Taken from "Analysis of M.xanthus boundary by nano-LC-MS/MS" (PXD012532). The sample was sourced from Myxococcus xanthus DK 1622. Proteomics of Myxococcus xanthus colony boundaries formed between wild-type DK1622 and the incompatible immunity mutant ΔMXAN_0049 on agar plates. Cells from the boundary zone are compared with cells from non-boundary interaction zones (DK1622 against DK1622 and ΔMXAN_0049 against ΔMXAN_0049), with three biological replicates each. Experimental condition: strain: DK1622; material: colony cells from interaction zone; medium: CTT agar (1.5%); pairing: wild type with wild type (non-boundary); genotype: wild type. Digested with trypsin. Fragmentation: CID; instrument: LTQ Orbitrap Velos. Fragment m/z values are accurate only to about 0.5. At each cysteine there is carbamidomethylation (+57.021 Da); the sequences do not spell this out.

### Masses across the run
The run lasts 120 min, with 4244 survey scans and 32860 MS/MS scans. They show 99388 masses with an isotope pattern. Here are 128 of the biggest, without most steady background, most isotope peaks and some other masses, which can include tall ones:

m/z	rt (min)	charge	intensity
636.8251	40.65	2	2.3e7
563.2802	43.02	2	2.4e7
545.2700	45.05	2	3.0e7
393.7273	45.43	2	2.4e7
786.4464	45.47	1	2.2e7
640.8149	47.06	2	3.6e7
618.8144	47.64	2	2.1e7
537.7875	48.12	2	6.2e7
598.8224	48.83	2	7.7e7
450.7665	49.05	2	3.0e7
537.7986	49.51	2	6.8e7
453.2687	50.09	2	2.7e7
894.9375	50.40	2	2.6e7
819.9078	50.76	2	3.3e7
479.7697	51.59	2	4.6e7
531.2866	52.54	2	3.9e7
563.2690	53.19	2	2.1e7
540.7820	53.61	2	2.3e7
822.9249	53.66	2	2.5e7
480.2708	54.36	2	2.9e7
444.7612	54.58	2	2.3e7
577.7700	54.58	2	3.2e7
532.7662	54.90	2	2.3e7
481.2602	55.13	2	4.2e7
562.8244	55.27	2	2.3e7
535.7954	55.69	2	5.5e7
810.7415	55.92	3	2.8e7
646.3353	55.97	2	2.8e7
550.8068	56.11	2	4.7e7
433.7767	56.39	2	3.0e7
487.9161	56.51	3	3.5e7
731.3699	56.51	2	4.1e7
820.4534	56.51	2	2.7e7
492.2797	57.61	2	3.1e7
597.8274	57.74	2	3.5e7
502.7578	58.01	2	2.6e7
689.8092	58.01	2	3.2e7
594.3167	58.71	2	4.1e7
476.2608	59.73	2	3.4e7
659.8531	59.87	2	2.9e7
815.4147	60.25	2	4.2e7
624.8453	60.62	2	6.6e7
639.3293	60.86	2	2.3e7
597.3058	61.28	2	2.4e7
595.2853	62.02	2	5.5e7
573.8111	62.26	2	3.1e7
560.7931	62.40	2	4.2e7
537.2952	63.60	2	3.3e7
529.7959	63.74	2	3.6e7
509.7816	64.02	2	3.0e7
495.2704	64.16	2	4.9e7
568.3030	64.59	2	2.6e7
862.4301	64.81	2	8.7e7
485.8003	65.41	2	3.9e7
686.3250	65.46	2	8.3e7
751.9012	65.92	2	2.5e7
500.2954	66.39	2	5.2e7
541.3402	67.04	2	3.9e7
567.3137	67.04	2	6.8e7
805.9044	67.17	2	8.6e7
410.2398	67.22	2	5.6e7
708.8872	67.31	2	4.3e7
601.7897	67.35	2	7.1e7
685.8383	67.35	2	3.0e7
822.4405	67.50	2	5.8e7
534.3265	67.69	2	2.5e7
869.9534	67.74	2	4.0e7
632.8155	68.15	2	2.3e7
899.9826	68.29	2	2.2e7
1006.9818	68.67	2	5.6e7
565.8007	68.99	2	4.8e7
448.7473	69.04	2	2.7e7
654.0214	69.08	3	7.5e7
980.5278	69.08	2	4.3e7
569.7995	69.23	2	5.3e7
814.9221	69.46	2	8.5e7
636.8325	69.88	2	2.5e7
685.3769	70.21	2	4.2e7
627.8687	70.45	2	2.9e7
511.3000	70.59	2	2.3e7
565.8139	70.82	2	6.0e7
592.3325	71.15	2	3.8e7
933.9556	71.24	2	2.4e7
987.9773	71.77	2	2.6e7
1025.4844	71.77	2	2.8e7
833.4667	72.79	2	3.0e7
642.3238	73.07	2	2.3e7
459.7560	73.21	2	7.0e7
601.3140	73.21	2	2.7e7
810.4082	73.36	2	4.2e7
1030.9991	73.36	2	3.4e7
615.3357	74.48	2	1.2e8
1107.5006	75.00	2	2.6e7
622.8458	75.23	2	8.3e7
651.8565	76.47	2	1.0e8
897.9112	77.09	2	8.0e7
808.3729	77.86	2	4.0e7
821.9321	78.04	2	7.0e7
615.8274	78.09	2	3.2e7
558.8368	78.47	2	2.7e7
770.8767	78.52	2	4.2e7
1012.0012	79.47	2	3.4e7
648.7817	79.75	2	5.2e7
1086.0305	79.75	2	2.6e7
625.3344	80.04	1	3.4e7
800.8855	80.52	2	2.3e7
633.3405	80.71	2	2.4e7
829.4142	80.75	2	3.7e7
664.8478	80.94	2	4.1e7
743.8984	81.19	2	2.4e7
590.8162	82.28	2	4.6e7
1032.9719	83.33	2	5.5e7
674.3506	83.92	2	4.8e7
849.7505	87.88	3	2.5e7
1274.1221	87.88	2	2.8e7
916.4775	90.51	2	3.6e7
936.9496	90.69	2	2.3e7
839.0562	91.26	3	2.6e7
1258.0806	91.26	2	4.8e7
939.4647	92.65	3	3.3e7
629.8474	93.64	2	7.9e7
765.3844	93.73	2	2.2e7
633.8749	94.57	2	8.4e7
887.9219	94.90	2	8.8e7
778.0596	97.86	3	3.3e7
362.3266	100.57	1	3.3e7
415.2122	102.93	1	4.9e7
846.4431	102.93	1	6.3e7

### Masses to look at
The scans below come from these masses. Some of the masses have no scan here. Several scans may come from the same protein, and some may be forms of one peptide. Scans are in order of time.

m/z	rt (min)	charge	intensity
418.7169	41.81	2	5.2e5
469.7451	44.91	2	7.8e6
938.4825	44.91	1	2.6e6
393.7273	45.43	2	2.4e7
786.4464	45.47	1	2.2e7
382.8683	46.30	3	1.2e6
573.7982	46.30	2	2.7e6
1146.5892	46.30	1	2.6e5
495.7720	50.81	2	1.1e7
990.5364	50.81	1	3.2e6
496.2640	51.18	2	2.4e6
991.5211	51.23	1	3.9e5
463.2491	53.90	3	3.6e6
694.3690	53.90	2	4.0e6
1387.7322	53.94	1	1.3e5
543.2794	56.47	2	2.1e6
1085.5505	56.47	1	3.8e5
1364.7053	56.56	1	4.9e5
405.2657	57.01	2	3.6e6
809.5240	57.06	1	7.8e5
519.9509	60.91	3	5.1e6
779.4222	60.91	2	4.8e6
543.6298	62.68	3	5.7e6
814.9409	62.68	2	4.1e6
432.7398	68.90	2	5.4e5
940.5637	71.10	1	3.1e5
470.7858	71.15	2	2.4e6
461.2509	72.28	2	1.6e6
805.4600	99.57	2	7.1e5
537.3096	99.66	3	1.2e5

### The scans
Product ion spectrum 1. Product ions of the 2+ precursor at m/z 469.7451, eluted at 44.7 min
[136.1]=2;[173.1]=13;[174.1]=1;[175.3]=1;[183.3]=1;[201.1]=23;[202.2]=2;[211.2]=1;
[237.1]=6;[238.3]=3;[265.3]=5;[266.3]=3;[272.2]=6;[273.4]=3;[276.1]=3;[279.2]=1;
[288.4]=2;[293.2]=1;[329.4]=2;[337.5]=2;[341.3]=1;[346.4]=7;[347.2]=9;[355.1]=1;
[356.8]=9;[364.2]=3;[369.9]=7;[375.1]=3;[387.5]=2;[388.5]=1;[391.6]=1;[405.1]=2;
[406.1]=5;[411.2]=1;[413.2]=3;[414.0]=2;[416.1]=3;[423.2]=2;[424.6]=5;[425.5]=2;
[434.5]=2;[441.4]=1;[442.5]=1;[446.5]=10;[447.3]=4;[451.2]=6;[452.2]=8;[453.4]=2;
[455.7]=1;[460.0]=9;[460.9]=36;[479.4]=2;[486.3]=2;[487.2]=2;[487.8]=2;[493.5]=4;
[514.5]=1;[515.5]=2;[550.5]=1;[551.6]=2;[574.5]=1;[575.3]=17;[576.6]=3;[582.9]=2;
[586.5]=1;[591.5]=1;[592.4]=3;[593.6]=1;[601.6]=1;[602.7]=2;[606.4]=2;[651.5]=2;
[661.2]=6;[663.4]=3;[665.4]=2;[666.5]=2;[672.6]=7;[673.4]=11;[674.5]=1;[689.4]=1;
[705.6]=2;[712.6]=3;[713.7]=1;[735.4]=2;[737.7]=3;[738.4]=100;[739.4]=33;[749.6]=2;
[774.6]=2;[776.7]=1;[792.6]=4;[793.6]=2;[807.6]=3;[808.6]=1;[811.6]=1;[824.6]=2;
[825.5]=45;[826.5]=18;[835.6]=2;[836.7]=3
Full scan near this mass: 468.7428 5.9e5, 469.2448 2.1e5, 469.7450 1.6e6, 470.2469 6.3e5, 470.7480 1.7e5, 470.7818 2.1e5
Top candidate: ISYEVAEK
Confidence: high
Source protein: Porin (MXAN_5855, Q1D031)
Annotation: {"738.4": "y6", "825.5": "y7", "460.9": "precursor-H2O++", "739.4": "y6 iso1", "201.1": "b2", "826.5": "y7 iso1", "575.3": "y5", "173.1": "a2", "446.5": "y4", "347.2": "y3", "447.3": "y4 iso1", "276.1": "y2", "663.4": "b6", "364.2": "b3", "592.4": "b5", "593.6": "b5 iso1"}

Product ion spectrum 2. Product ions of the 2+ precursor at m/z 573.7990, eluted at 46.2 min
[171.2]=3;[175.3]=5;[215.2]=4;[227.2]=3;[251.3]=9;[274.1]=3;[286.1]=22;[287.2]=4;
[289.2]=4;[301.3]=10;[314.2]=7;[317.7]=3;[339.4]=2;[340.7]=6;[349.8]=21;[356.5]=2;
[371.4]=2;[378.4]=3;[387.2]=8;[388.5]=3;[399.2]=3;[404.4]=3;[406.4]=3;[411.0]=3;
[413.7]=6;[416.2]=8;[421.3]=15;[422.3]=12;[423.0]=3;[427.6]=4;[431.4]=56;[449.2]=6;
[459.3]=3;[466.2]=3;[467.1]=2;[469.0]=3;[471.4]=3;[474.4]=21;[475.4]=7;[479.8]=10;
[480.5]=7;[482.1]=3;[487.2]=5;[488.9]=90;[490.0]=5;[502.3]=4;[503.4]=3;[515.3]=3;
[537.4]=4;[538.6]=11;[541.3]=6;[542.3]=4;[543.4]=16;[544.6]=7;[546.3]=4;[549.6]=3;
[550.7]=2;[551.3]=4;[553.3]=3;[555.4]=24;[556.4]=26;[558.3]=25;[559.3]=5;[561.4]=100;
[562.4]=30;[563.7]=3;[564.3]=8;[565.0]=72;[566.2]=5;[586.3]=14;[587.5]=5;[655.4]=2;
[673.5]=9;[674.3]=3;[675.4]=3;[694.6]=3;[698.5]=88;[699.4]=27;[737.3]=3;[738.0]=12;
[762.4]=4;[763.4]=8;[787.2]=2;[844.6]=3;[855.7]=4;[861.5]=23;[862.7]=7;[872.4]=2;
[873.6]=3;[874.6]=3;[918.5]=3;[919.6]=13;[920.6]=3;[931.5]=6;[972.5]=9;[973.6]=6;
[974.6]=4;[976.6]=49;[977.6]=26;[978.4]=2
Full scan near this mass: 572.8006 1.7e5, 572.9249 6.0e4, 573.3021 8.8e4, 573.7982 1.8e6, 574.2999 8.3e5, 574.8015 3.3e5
Top candidate: AVDYHSSLVR
Confidence: high
Source protein: Porin (MXAN_5855, Q1D031)
Annotation: {"561.4": "y5", "488.9": "y8++", "698.5": "y6", "565.0": "precursor-H2O++", "431.4": "y7++", "976.6": "y8", "562.4": "y5 iso1", "699.4": "y6 iso1", "977.6": "y8 iso1", "558.3": "a5", "861.5": "y7", "286.1": "b3", "474.4": "y4", "349.8": "y6++", "543.4": "y5-H2O", "421.3": "a4", "586.3": "b5", "538.6": "y9++", "479.8": "y8-H2O++", "673.5": "b6", "972.5": "b9", "862.7": "y7 iso1", "475.4": "y4 iso1", "449.2": "b4", "973.6": "b9 iso1", "587.5": "b5 iso1", "175.3": "y1", "674.3": "b6 iso1", "171.2": "b2", "655.4": "b6-H2O"}

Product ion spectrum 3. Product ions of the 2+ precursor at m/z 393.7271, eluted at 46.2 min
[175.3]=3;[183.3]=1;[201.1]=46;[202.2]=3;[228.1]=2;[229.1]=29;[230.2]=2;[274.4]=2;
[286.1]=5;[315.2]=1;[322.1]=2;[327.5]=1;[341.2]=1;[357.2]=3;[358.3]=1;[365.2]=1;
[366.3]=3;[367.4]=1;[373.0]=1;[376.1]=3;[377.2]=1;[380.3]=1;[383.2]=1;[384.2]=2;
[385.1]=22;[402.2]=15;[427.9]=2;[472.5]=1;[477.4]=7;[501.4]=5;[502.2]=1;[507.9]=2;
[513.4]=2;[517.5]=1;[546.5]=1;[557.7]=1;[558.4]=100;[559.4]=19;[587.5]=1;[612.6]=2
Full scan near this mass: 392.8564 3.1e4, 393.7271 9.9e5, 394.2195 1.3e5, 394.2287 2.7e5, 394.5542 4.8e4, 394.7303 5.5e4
Top candidate: DIGVQVR
Confidence: high
Source protein: Porin (MXAN_5855, Q1D031)
Annotation: {"558.4": "y5", "201.1": "a2", "229.1": "b2", "559.4": "y5 iso1", "402.2": "y3", "286.1": "b3", "501.4": "y4", "357.2": "a4", "175.3": "y1", "384.2": "y3-H2O", "502.2": "y4 iso1"}

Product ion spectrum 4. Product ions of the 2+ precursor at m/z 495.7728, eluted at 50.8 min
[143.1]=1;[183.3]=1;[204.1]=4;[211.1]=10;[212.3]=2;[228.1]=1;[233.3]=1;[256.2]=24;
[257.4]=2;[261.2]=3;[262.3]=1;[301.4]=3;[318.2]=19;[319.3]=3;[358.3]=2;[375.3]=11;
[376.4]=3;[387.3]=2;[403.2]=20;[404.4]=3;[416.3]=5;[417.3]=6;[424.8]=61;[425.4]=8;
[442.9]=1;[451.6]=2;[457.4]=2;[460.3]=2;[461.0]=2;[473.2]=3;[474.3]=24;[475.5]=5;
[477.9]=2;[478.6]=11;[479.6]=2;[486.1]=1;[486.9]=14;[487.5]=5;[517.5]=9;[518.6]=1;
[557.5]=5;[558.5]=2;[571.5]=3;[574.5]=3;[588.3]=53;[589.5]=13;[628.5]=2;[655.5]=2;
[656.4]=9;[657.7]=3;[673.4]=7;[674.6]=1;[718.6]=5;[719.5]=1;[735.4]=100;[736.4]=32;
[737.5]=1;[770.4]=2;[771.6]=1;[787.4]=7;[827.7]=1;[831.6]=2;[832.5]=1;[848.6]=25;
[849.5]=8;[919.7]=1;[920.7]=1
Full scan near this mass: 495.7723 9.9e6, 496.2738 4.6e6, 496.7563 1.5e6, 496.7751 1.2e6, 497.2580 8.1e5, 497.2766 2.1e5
Top candidate: AAIFNGVNGK
Confidence: high
Source protein: Porin (MXAN_5855, Q1D031)
Annotation: {"735.4": "y7", "424.8": "y8++", "588.3": "y6", "736.4": "y7 iso1", "848.6": "y8", "474.3": "y5", "256.2": "b3", "403.2": "b4", "318.2": "y3", "486.9": "precursor-H2O++", "589.5": "y6 iso1", "375.3": "a4", "517.5": "b5", "656.4": "b7-NH3", "849.5": "y8 iso1", "787.4": "b8", "673.4": "b7", "417.3": "y4", "475.5": "y5 iso1", "204.1": "y2", "404.4": "b4 iso1", "460.3": "y9++", "655.5": "b7-H2O", "518.6": "b5 iso1", "674.6": "b7 iso1"}

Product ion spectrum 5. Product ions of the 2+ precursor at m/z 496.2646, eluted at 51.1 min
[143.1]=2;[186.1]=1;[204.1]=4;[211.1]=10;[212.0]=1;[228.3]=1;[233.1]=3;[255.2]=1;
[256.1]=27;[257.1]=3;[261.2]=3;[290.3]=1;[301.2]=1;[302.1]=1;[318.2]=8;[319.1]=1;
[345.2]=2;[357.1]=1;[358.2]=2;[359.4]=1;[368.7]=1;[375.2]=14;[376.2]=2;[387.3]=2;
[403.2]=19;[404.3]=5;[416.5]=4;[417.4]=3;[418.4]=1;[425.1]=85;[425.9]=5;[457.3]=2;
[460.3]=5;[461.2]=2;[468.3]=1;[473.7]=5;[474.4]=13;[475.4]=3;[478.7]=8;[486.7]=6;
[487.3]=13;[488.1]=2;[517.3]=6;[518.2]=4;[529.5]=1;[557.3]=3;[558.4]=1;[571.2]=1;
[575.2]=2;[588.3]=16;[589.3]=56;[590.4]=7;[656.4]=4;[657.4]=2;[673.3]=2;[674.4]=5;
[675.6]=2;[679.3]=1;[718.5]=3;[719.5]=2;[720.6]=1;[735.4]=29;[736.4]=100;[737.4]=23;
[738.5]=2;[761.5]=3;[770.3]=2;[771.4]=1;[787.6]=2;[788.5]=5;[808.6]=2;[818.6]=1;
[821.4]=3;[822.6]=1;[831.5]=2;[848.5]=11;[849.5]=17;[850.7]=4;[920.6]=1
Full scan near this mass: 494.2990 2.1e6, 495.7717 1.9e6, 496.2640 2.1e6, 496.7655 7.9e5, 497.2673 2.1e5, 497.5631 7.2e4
Against scan 4, this peptide measures about 0.98 Da heavier. Shared peaks include scan 4's b3, b4, y2, y3, y5 and y8++.
Top candidate: AAIFN(deam)GVNGK
Confidence: fairly high
Source protein: Porin (MXAN_5855, Q1D031)
Annotation: {"736.4": "y7", "425.1": "y8++", "589.3": "y6", "256.1": "b3", "737.4": "y7 iso1", "403.2": "b4", "849.5": "y8", "375.2": "a4", "487.3": "precursor-H2O++", "474.4": "y5", "318.2": "y3", "590.4": "y6 iso1", "404.3": "b4 iso1", "788.5": "b8", "674.4": "b7", "656.4": "b7-H2O", "204.1": "y2", "475.4": "y5 iso1", "557.3": "b6-H2O", "143.1": "b2"}

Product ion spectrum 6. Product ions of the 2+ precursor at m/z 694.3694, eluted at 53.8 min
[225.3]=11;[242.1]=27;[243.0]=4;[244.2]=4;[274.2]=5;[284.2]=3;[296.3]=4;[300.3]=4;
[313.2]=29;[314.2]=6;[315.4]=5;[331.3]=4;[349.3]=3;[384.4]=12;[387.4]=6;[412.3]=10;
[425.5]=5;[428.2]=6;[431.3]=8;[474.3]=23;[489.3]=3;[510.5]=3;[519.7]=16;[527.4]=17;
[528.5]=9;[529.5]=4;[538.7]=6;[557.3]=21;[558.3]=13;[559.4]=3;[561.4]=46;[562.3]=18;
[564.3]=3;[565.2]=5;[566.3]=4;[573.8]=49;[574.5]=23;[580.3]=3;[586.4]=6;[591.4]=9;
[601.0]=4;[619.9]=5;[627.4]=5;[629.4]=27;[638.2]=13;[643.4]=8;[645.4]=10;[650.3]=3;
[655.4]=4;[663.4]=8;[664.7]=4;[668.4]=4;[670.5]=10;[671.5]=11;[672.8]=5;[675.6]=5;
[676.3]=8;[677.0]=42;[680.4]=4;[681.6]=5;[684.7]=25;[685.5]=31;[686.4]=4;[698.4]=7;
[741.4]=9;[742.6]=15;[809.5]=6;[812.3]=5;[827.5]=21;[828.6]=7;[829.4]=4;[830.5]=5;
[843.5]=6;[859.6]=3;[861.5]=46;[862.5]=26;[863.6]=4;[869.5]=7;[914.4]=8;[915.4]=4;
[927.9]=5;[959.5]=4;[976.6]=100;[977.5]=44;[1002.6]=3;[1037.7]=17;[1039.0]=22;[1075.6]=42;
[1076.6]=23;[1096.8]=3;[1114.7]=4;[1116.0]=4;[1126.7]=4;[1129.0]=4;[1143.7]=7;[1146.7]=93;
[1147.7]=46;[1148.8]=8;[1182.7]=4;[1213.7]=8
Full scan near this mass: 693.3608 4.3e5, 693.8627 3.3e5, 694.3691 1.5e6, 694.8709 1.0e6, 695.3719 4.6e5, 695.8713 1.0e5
Against scan 2, this peptide measures about 241.14 Da heavier. Recurring here: that scan's y4, y5, y6, y7, y7++ and y8. Moved by the same mass: scan 2's b2 to 412.3 (b4 here), b3 to 527.4 (b5 here), b5 to 827.5 (b7 here), b6 to 914.4 (b8 here), b9 to 1213.7 (b11 here).
Top candidate: LQAVDYHSSLVR
Confidence: high
Source protein: Porin (MXAN_5855, Q1D031)
Annotation: {"976.6": "y8", "1146.7": "y10", "573.8": "y10++", "1147.7": "y10 iso1", "861.5": "y7", "561.4": "y5", "977.5": "y8 iso1", "1075.6": "y9", "685.5": "precursor-H2O++", "313.2": "b3", "242.1": "b2", "862.5": "y7 iso1", "1076.6": "y9 iso1", "474.3": "y4", "827.5": "b7", "562.3": "y5 iso1", "527.4": "b5", "638.2": "y11++", "384.4": "a4", "225.3": "b2-NH3", "412.3": "b4", "1213.7": "b11", "431.3": "y7++", "914.4": "b8", "828.6": "b7 iso1", "698.4": "y6", "809.5": "b7-H2O", "387.4": "y3", "843.5": "y7-H2O", "274.2": "y2", "680.4": "y6-H2O", "959.5": "y8-NH3", "1114.7": "b10", "296.3": "b3-NH3", "915.4": "b8 iso1"}

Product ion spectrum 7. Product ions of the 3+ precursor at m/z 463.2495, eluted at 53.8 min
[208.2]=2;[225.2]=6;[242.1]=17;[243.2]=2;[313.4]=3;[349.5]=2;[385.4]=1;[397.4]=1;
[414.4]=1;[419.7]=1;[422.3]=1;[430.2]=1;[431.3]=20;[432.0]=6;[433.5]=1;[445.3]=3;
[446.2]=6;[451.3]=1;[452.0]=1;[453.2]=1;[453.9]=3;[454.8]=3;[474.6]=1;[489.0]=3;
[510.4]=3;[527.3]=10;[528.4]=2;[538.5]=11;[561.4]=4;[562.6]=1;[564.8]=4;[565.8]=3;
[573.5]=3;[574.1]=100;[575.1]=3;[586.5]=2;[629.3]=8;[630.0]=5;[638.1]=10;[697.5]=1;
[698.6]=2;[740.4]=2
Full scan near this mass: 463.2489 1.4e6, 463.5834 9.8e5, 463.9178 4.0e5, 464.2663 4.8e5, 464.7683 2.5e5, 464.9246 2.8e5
Same neutral mass as scan 6, at another charge and at about the same time. Shared peaks include that scan's b2, b3, b5, y5, y7++, y10++ and y11++.
Top candidate: LQAVDYHSSLVR
Confidence: high
Source protein: Porin (MXAN_5855, Q1D031)
Annotation: {"574.1": "y10++", "431.3": "y7++", "242.1": "b2", "538.5": "y9++", "638.1": "y11++", "527.3": "b5", "629.3": "y11-NH3++ or y11-H2O++", "225.2": "b2-NH3", "561.4": "y5", "489.0": "y8++", "313.4": "b3", "528.4": "b5 iso1"}

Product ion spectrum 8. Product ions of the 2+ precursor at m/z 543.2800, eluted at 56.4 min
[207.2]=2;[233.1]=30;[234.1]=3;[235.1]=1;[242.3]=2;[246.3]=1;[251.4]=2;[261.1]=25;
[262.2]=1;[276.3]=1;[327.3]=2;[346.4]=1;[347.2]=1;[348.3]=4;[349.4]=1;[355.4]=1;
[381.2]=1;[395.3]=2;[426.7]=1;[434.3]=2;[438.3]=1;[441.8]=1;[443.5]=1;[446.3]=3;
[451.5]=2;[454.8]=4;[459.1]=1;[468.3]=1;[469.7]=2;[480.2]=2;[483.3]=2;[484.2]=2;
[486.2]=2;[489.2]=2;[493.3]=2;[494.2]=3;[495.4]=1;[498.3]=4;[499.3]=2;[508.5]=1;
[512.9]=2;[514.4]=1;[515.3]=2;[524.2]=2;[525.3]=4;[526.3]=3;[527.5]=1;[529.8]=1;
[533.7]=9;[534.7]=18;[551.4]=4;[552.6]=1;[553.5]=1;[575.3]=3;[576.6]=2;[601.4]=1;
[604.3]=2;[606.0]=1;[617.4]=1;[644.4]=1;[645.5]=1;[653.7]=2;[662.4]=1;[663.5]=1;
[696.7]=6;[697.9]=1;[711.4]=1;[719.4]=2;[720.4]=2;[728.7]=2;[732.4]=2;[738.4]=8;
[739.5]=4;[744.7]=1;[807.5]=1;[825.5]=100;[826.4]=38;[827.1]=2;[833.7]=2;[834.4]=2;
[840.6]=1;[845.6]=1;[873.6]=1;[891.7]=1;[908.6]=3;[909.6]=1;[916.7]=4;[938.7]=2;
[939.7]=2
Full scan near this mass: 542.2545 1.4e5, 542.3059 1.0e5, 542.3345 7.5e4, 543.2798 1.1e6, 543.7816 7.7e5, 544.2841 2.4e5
Compared with scan 1, the neutral mass is about 147.07 Da heavier. The peaks in common include scan 1's y4, y5, y6 and y7. Moved by the same mass: scan 1's b2 to 348.3 (b3 here).
Top candidate: FISYEVAEK
Confidence: high
Source protein: Porin (MXAN_5855, Q1D031)
Annotation: {"825.5": "y7", "826.4": "y7 iso1", "233.1": "a2", "261.1": "b2", "534.7": "precursor-H2O++", "738.4": "y6", "348.3": "b3", "446.3": "y4", "575.3": "y5", "483.3": "a4"}

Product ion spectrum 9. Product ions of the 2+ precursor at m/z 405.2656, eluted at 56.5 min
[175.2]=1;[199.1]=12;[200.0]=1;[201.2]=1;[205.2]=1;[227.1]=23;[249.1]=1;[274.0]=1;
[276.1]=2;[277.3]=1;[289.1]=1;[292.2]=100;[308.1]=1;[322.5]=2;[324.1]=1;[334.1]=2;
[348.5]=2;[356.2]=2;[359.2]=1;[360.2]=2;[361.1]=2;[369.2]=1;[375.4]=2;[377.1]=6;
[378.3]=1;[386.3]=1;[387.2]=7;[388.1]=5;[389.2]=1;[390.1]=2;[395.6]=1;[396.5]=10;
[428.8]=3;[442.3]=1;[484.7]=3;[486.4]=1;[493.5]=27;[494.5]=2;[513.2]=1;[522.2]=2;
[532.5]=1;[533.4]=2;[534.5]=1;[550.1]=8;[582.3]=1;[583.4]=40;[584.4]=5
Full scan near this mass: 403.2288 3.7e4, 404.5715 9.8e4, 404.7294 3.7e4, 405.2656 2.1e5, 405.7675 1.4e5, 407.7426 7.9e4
Top candidate: LLPPLTR
Confidence: high
Source protein: Porin (MXAN_5855, Q1D031)
Annotation: {"292.2": "y5++", "583.4": "y5", "227.1": "b2", "199.1": "a2", "396.5": "precursor-H2O++", "584.4": "y5 iso1"}

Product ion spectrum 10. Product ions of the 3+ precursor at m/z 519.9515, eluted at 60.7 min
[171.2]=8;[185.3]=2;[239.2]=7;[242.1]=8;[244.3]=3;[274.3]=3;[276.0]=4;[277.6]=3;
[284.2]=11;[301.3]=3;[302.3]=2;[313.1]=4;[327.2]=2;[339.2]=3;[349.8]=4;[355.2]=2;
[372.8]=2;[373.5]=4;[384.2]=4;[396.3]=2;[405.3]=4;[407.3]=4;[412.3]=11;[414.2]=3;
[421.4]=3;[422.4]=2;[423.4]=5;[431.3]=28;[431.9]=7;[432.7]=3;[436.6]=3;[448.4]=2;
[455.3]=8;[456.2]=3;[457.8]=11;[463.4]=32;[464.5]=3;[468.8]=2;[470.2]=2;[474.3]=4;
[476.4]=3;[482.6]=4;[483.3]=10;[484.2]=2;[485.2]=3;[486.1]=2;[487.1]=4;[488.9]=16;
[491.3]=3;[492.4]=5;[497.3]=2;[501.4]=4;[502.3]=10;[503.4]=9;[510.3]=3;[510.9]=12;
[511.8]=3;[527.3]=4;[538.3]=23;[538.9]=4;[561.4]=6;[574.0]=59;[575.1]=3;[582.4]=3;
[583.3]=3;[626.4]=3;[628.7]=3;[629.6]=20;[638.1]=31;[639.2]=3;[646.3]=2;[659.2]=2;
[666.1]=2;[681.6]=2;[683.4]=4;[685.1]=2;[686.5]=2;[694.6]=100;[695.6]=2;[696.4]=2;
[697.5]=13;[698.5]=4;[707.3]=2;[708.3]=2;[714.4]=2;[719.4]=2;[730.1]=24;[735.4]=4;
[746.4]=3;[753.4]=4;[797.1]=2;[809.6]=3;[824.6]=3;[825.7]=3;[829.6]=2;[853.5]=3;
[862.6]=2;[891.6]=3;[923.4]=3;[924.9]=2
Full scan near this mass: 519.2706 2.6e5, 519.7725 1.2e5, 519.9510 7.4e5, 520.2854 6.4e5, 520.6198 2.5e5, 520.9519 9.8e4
Against scan 7, the neutral mass is about 170.11 Da heavier. The peaks in common include scan 7's y5, y8++, y9++, y10++ and y11++. Moved by the same mass: scan 7's b2 to 412.3 (b4 here), b3 to 483.3 (b5 here), b5 to 697.5 (b7 here).
Top candidate: VALQAVDYHSSLVR
Confidence: high
Source protein: Porin (MXAN_5855, Q1D031)
Annotation: {"694.6": "y12++", "574.0": "y10++", "463.4": "y12+++", "638.1": "y11++", "730.1": "y13++", "538.3": "y9++", "488.9": "y8++", "697.5": "b7", "412.3": "b4", "284.2": "b3", "483.3": "b5", "455.3": "a5", "171.2": "b2", "561.4": "y5", "474.3": "y4", "582.4": "b6", "274.3": "y2", "484.2": "b5 iso1"}

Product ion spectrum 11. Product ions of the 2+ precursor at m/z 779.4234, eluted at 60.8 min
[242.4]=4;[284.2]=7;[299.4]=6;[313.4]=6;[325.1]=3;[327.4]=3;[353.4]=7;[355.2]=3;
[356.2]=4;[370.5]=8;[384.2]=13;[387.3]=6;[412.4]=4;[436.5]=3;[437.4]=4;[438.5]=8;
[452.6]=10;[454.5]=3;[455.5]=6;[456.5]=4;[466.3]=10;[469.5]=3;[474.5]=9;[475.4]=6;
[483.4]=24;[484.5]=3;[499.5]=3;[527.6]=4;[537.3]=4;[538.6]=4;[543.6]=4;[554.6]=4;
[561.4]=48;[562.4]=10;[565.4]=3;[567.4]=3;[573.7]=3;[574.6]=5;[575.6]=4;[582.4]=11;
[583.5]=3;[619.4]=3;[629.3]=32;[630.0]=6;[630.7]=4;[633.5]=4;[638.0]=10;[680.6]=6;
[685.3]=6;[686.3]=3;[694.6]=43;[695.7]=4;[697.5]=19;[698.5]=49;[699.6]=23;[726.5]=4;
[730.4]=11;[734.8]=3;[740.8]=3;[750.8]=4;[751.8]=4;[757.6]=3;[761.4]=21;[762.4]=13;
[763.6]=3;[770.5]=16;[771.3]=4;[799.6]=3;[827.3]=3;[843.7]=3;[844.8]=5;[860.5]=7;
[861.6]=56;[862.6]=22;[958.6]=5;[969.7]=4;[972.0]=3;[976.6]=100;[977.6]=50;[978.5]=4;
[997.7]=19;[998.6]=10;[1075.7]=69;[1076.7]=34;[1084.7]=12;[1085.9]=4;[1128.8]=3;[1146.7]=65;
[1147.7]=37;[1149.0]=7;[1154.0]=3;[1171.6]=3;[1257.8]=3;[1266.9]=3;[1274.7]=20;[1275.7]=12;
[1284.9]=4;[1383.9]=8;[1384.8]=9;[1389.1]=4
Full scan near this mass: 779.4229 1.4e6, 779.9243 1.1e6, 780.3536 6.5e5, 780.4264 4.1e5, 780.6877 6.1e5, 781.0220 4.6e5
The same neutral mass as scan 10, at another charge and at about the same time. Shared peaks include scan 10's b5, b6, b7, y4, y5, y11++, y12++ and y13++.
Top candidate: VALQAVDYHSSLVR
Confidence: high
Source protein: Porin (MXAN_5855, Q1D031)
Annotation: {"976.6": "y8", "1075.7": "y9", "1146.7": "y10", "861.6": "y7", "977.6": "y8 iso1", "698.5": "y6", "561.4": "y5", "694.6": "y12++", "1147.7": "y10 iso1", "1076.7": "y9 iso1", "483.4": "b5", "699.6": "y6 iso1", "862.6": "y7 iso1", "1274.7": "y11", "697.5": "b7", "997.7": "b9", "770.5": "precursor-H2O++", "384.2": "a4", "1275.7": "y11 iso1", "1084.7": "b10", "730.4": "y13++", "582.4": "b6", "638.0": "y11++", "998.6": "b9 iso1", "466.3": "b5-NH3", "562.4": "y5 iso1", "474.5": "y4", "1383.9": "b13", "860.5": "b8", "284.2": "b3", "387.3": "y3", "958.6": "y8-H2O", "1284.9": "b12", "412.4": "b4", "1085.9": "b10 iso1", "565.4": "b6-NH3", "1171.6": "b11", "484.5": "b5 iso1", "583.5": "b6 iso1"}

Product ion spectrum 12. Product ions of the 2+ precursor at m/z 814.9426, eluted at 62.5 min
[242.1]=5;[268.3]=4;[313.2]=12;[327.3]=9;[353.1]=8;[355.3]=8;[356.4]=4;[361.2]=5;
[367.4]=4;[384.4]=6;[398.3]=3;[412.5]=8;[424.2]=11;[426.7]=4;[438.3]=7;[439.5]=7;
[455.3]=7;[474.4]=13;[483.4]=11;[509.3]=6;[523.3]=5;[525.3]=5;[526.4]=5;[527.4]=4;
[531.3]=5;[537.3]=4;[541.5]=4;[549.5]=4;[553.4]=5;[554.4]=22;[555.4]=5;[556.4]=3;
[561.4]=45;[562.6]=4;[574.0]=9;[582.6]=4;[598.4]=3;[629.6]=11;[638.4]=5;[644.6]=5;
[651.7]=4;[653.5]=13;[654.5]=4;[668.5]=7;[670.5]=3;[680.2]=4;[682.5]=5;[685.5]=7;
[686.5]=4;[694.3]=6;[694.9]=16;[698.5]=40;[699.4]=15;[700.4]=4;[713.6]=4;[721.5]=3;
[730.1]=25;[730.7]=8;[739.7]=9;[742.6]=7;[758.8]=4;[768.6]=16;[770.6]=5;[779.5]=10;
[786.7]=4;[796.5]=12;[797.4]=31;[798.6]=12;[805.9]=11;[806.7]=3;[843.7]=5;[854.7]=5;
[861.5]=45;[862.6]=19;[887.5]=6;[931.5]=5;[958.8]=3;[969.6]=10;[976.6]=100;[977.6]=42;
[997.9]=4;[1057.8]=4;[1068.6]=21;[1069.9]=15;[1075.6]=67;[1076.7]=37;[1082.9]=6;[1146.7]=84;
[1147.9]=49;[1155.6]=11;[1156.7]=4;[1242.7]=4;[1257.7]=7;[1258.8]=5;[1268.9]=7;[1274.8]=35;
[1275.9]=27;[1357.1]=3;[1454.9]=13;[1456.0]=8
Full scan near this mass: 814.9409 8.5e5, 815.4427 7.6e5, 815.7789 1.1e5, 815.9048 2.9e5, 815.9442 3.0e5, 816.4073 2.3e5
Relative to scan 10, the neutral mass is about 71.04 Da heavier. Shared peaks include scan 10's y4, y5, y10++ and y13++. Moved by the same mass: scan 10's b2 to 242.1 (b3 here), b3 to 355.3 (b4 here), b4 to 483.4 (b5 here), b5 to 554.4 (b6 here), b6 to 653.5 (b7 here).
Top candidate: AVALQAVDYHSSLVR
Confidence: high
Source protein: Porin (MXAN_5855, Q1D031)
Annotation: {"976.6": "y8", "1146.7": "y10", "1075.6": "y9", "861.5": "y7", "561.4": "y5", "977.6": "y8 iso1", "698.5": "y6", "1076.7": "y9 iso1", "1274.8": "y11", "1275.9": "y11 iso1", "730.1": "y13++", "554.4": "b6", "1068.6": "b10", "862.6": "y7 iso1", "768.6": "b8", "699.4": "y6 iso1", "474.4": "y4", "653.5": "b7", "1454.9": "b14", "805.9": "precursor-H2O++", "1155.6": "b11", "483.4": "b5", "779.5": "y14++", "574.0": "y10++", "327.3": "a4", "355.3": "b4", "1456.0": "b14 iso1", "455.3": "a5", "1257.7": "y11-NH3", "242.1": "b3", "555.4": "b6 iso1", "1258.8": "y11-NH3 iso1", "931.5": "b9", "562.6": "y5 iso1", "537.3": "b6-NH3", "1242.7": "b12", "1156.7": "b11 iso1", "654.5": "b7 iso1"}

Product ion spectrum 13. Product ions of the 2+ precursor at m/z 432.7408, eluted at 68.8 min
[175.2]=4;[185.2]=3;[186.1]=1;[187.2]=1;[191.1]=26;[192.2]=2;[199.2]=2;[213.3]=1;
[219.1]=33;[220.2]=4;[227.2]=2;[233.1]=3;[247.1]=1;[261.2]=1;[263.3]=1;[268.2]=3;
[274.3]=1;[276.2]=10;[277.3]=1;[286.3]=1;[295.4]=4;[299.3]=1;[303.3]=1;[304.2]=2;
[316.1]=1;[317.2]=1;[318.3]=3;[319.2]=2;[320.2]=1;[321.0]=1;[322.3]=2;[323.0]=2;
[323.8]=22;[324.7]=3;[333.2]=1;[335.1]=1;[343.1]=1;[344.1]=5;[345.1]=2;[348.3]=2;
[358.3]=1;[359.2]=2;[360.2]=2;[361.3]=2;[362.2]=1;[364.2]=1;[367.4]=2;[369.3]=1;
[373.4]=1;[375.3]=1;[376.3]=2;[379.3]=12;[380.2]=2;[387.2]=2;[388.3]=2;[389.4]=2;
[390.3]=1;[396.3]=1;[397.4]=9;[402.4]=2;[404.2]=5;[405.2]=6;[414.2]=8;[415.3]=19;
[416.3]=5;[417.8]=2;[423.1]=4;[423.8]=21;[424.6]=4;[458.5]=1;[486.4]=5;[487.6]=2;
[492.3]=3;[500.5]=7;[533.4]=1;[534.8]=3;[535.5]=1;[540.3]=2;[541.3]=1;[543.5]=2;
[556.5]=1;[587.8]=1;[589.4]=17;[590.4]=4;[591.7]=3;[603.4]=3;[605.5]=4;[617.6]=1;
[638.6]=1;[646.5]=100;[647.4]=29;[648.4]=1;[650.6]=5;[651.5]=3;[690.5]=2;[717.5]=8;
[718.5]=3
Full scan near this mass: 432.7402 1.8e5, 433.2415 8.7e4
Top candidate: FAGPLGFR
Confidence: high
Source protein: Porin (MXAN_5855, Q1D031)
Annotation: {"646.5": "y6", "219.1": "b2", "647.4": "y6 iso1", "191.1": "a2", "323.8": "y6++", "423.8": "precursor-H2O++", "589.4": "y5", "379.3": "y3", "276.2": "b3", "717.5": "y7", "486.4": "b5", "590.4": "y5 iso1", "175.2": "y1", "718.5": "y7 iso1", "492.3": "y4", "322.3": "y2", "690.5": "b7", "361.3": "y3-H2O", "380.2": "y3 iso1"}

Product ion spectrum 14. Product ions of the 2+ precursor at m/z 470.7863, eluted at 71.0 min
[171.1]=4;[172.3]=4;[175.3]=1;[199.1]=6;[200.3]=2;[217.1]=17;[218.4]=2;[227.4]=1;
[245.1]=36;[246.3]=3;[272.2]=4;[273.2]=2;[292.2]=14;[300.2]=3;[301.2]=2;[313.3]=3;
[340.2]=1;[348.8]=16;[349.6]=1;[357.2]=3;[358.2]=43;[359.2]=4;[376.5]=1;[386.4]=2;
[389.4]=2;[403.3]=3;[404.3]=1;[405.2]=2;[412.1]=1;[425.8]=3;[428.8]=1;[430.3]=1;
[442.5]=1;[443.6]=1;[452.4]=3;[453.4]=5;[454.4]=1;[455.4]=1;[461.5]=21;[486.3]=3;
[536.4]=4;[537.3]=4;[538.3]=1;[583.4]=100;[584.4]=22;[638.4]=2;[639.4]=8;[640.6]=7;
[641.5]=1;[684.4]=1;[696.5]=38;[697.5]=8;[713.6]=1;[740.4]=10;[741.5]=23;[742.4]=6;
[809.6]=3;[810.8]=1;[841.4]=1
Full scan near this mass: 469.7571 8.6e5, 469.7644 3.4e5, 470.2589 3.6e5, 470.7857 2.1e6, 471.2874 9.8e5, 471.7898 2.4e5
Compared with scan 9, this peptide measures about 131.04 Da heavier. Shared peaks include that scan's y5 and y5++. Shifted by that mass: scan 9's b2 to 358.2 (b3 here).
Top candidate: MLLPPLTR
Confidence: high
Source protein: Porin (MXAN_5855, Q1D031)
Annotation: {"583.4": "y5", "358.2": "b3", "696.5": "y6", "245.1": "b2", "584.4": "y5 iso1", "461.5": "precursor-H2O++", "217.1": "a2", "348.8": "y6++", "292.2": "y5++", "697.5": "y6 iso1", "359.2": "b3 iso1", "486.3": "y4", "809.6": "y7"}

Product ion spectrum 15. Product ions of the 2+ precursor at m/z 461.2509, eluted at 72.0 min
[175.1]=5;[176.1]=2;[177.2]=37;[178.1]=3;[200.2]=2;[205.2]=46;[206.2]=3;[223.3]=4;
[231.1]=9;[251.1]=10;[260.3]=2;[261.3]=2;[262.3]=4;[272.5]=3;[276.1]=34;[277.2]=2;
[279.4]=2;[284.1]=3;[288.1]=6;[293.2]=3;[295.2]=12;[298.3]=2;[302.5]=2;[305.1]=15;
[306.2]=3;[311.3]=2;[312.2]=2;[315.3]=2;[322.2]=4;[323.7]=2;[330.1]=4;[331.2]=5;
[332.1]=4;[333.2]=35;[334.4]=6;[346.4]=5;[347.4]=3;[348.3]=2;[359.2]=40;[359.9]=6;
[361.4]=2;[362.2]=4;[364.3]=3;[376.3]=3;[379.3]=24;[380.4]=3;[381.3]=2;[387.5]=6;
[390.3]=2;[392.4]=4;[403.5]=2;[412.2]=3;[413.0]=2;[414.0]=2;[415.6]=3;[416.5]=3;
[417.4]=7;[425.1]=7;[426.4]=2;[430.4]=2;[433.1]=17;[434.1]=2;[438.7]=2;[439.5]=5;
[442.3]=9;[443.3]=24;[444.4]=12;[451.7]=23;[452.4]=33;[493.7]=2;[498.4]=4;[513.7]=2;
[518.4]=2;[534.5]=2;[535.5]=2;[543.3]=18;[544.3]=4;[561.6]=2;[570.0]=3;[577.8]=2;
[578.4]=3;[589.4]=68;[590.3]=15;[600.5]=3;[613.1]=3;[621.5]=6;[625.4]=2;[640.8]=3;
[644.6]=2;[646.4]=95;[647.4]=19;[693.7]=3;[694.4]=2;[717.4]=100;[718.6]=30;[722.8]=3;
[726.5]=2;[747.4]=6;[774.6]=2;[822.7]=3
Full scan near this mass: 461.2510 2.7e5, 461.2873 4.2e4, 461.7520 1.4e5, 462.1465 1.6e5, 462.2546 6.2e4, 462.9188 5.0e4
Compared with scan 13, the neutral mass is about 57.02 Da heavier. The peaks in common include that scan's y1, y2, y3, y5, y6 and y7. Shifted by that mass: scan 13's b2 to 276.1 (b3 here), b3 to 333.2 (b4 here), b5 to 543.3 (b6 here), b7 to 747.4 (b8 here).
Top candidate: GFAGPLGFR
Confidence: high
Source protein: Porin (MXAN_5855, Q1D031)
Annotation: {"717.4": "y7", "646.4": "y6", "589.4": "y5", "205.2": "b2", "359.2": "y7++", "177.2": "a2", "333.2": "b4", "276.1": "b3", "452.4": "precursor-H2O++", "718.6": "y7 iso1", "379.3": "y3", "647.4": "y6 iso1", "543.3": "b6", "433.1": "y8++", "590.3": "y5 iso1", "305.1": "y2-NH3 or a4", "295.2": "y5++", "747.4": "b8", "175.1": "y1", "544.3": "b6 iso1", "322.2": "y2", "362.2": "y3-NH3", "412.2": "b5-H2O", "380.4": "y3 iso1"}

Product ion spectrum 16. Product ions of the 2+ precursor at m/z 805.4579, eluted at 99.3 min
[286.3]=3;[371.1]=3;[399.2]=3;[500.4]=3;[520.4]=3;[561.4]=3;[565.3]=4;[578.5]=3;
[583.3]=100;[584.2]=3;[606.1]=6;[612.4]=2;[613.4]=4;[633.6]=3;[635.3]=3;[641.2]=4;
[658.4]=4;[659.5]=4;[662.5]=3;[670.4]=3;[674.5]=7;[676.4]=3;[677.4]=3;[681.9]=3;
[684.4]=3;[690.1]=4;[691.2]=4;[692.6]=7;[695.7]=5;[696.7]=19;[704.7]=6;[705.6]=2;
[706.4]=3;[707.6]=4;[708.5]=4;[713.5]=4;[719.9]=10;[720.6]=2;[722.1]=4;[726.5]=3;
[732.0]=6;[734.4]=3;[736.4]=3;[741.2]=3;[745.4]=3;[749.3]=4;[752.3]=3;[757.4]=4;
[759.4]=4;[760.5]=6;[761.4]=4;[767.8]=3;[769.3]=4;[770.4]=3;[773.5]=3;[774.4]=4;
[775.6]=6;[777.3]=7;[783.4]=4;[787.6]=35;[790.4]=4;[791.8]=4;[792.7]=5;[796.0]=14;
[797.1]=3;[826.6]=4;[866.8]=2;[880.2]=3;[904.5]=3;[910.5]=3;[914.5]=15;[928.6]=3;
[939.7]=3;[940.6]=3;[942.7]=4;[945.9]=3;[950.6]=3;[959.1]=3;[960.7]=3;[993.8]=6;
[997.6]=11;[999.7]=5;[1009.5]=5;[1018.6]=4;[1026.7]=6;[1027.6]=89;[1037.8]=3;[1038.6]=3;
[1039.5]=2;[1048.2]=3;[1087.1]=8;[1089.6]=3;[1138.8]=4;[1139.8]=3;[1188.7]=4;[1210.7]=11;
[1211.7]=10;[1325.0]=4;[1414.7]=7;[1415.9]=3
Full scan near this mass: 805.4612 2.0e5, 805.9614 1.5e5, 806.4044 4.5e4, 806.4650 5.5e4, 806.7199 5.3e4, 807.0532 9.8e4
Relative to scan 14, this peptide measures about 669.34 Da heavier. Shared peaks include that scan's y5 and y6. Shifted by that mass: scan 14's b2 to 914.5 (b8 here), b3 to 1027.6 (b9 here).
Top candidate: VWIDVGMLLPPLTR
Confidence: fairly high
Source protein: Porin (MXAN_5855, Q1D031)
Annotation: {"583.3": "y5", "1027.6": "b9", "696.7": "y6", "914.5": "b8", "997.6": "y9", "1211.7": "y11", "1009.5": "b9-H2O", "613.4": "b5", "783.4": "b7-H2O", "399.2": "b3", "670.4": "b6", "286.3": "b2", "584.2": "y5 iso1"}

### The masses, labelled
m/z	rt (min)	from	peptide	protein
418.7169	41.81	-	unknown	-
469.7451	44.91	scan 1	ISYEVAEK	Porin (Q1D031)
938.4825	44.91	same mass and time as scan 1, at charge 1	ISYEVAEK	Porin (Q1D031)
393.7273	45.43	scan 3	DIGVQVR	Porin (Q1D031)
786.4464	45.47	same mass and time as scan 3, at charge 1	DIGVQVR	Porin (Q1D031)
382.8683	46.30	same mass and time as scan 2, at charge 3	AVDYHSSLVR	Porin (Q1D031)
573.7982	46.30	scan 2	AVDYHSSLVR	Porin (Q1D031)
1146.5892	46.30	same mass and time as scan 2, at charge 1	AVDYHSSLVR	Porin (Q1D031)
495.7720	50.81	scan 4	AAIFNGVNGK	Porin (Q1D031)
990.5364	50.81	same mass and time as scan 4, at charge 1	AAIFNGVNGK	Porin (Q1D031)
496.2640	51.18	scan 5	AAIFN(deam)GVNGK	Porin (Q1D031)
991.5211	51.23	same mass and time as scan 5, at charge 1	AAIFN(deam)GVNGK	Porin (Q1D031)
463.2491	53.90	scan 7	LQAVDYHSSLVR	Porin (Q1D031)
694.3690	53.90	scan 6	LQAVDYHSSLVR	Porin (Q1D031)
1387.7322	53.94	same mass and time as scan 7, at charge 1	LQAVDYHSSLVR	Porin (Q1D031)
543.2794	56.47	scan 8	FISYEVAEK	Porin (Q1D031)
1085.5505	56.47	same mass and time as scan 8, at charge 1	FISYEVAEK	Porin (Q1D031)
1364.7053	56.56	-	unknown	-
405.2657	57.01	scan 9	LLPPLTR	Porin (Q1D031)
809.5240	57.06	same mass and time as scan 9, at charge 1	LLPPLTR	Porin (Q1D031)
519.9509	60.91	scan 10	VALQAVDYHSSLVR	Porin (Q1D031)
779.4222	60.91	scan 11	VALQAVDYHSSLVR	Porin (Q1D031)
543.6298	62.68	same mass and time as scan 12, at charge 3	AVALQAVDYHSSLVR	Porin (Q1D031)
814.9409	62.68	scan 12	AVALQAVDYHSSLVR	Porin (Q1D031)
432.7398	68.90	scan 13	FAGPLGFR	Porin (Q1D031)
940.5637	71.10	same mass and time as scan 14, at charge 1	MLLPPLTR	Porin (Q1D031)
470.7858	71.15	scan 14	MLLPPLTR	Porin (Q1D031)
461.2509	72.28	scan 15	GFAGPLGFR	Porin (Q1D031)
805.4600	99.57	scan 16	VWIDVGMLLPPLTR	Porin (Q1D031)
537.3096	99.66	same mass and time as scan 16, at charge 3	VWIDVGMLLPPLTR	Porin (Q1D031)

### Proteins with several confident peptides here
- Scans 1, 2, 3, 4, 5, 6, 7, 8, 9, 10, 11, 12, 13, 14, 15 and 16: 13 peptides of Porin (MXAN_5855, Q1D031). These scans cover residues 124-146, 152-166 and 177-202 of its 385 residues.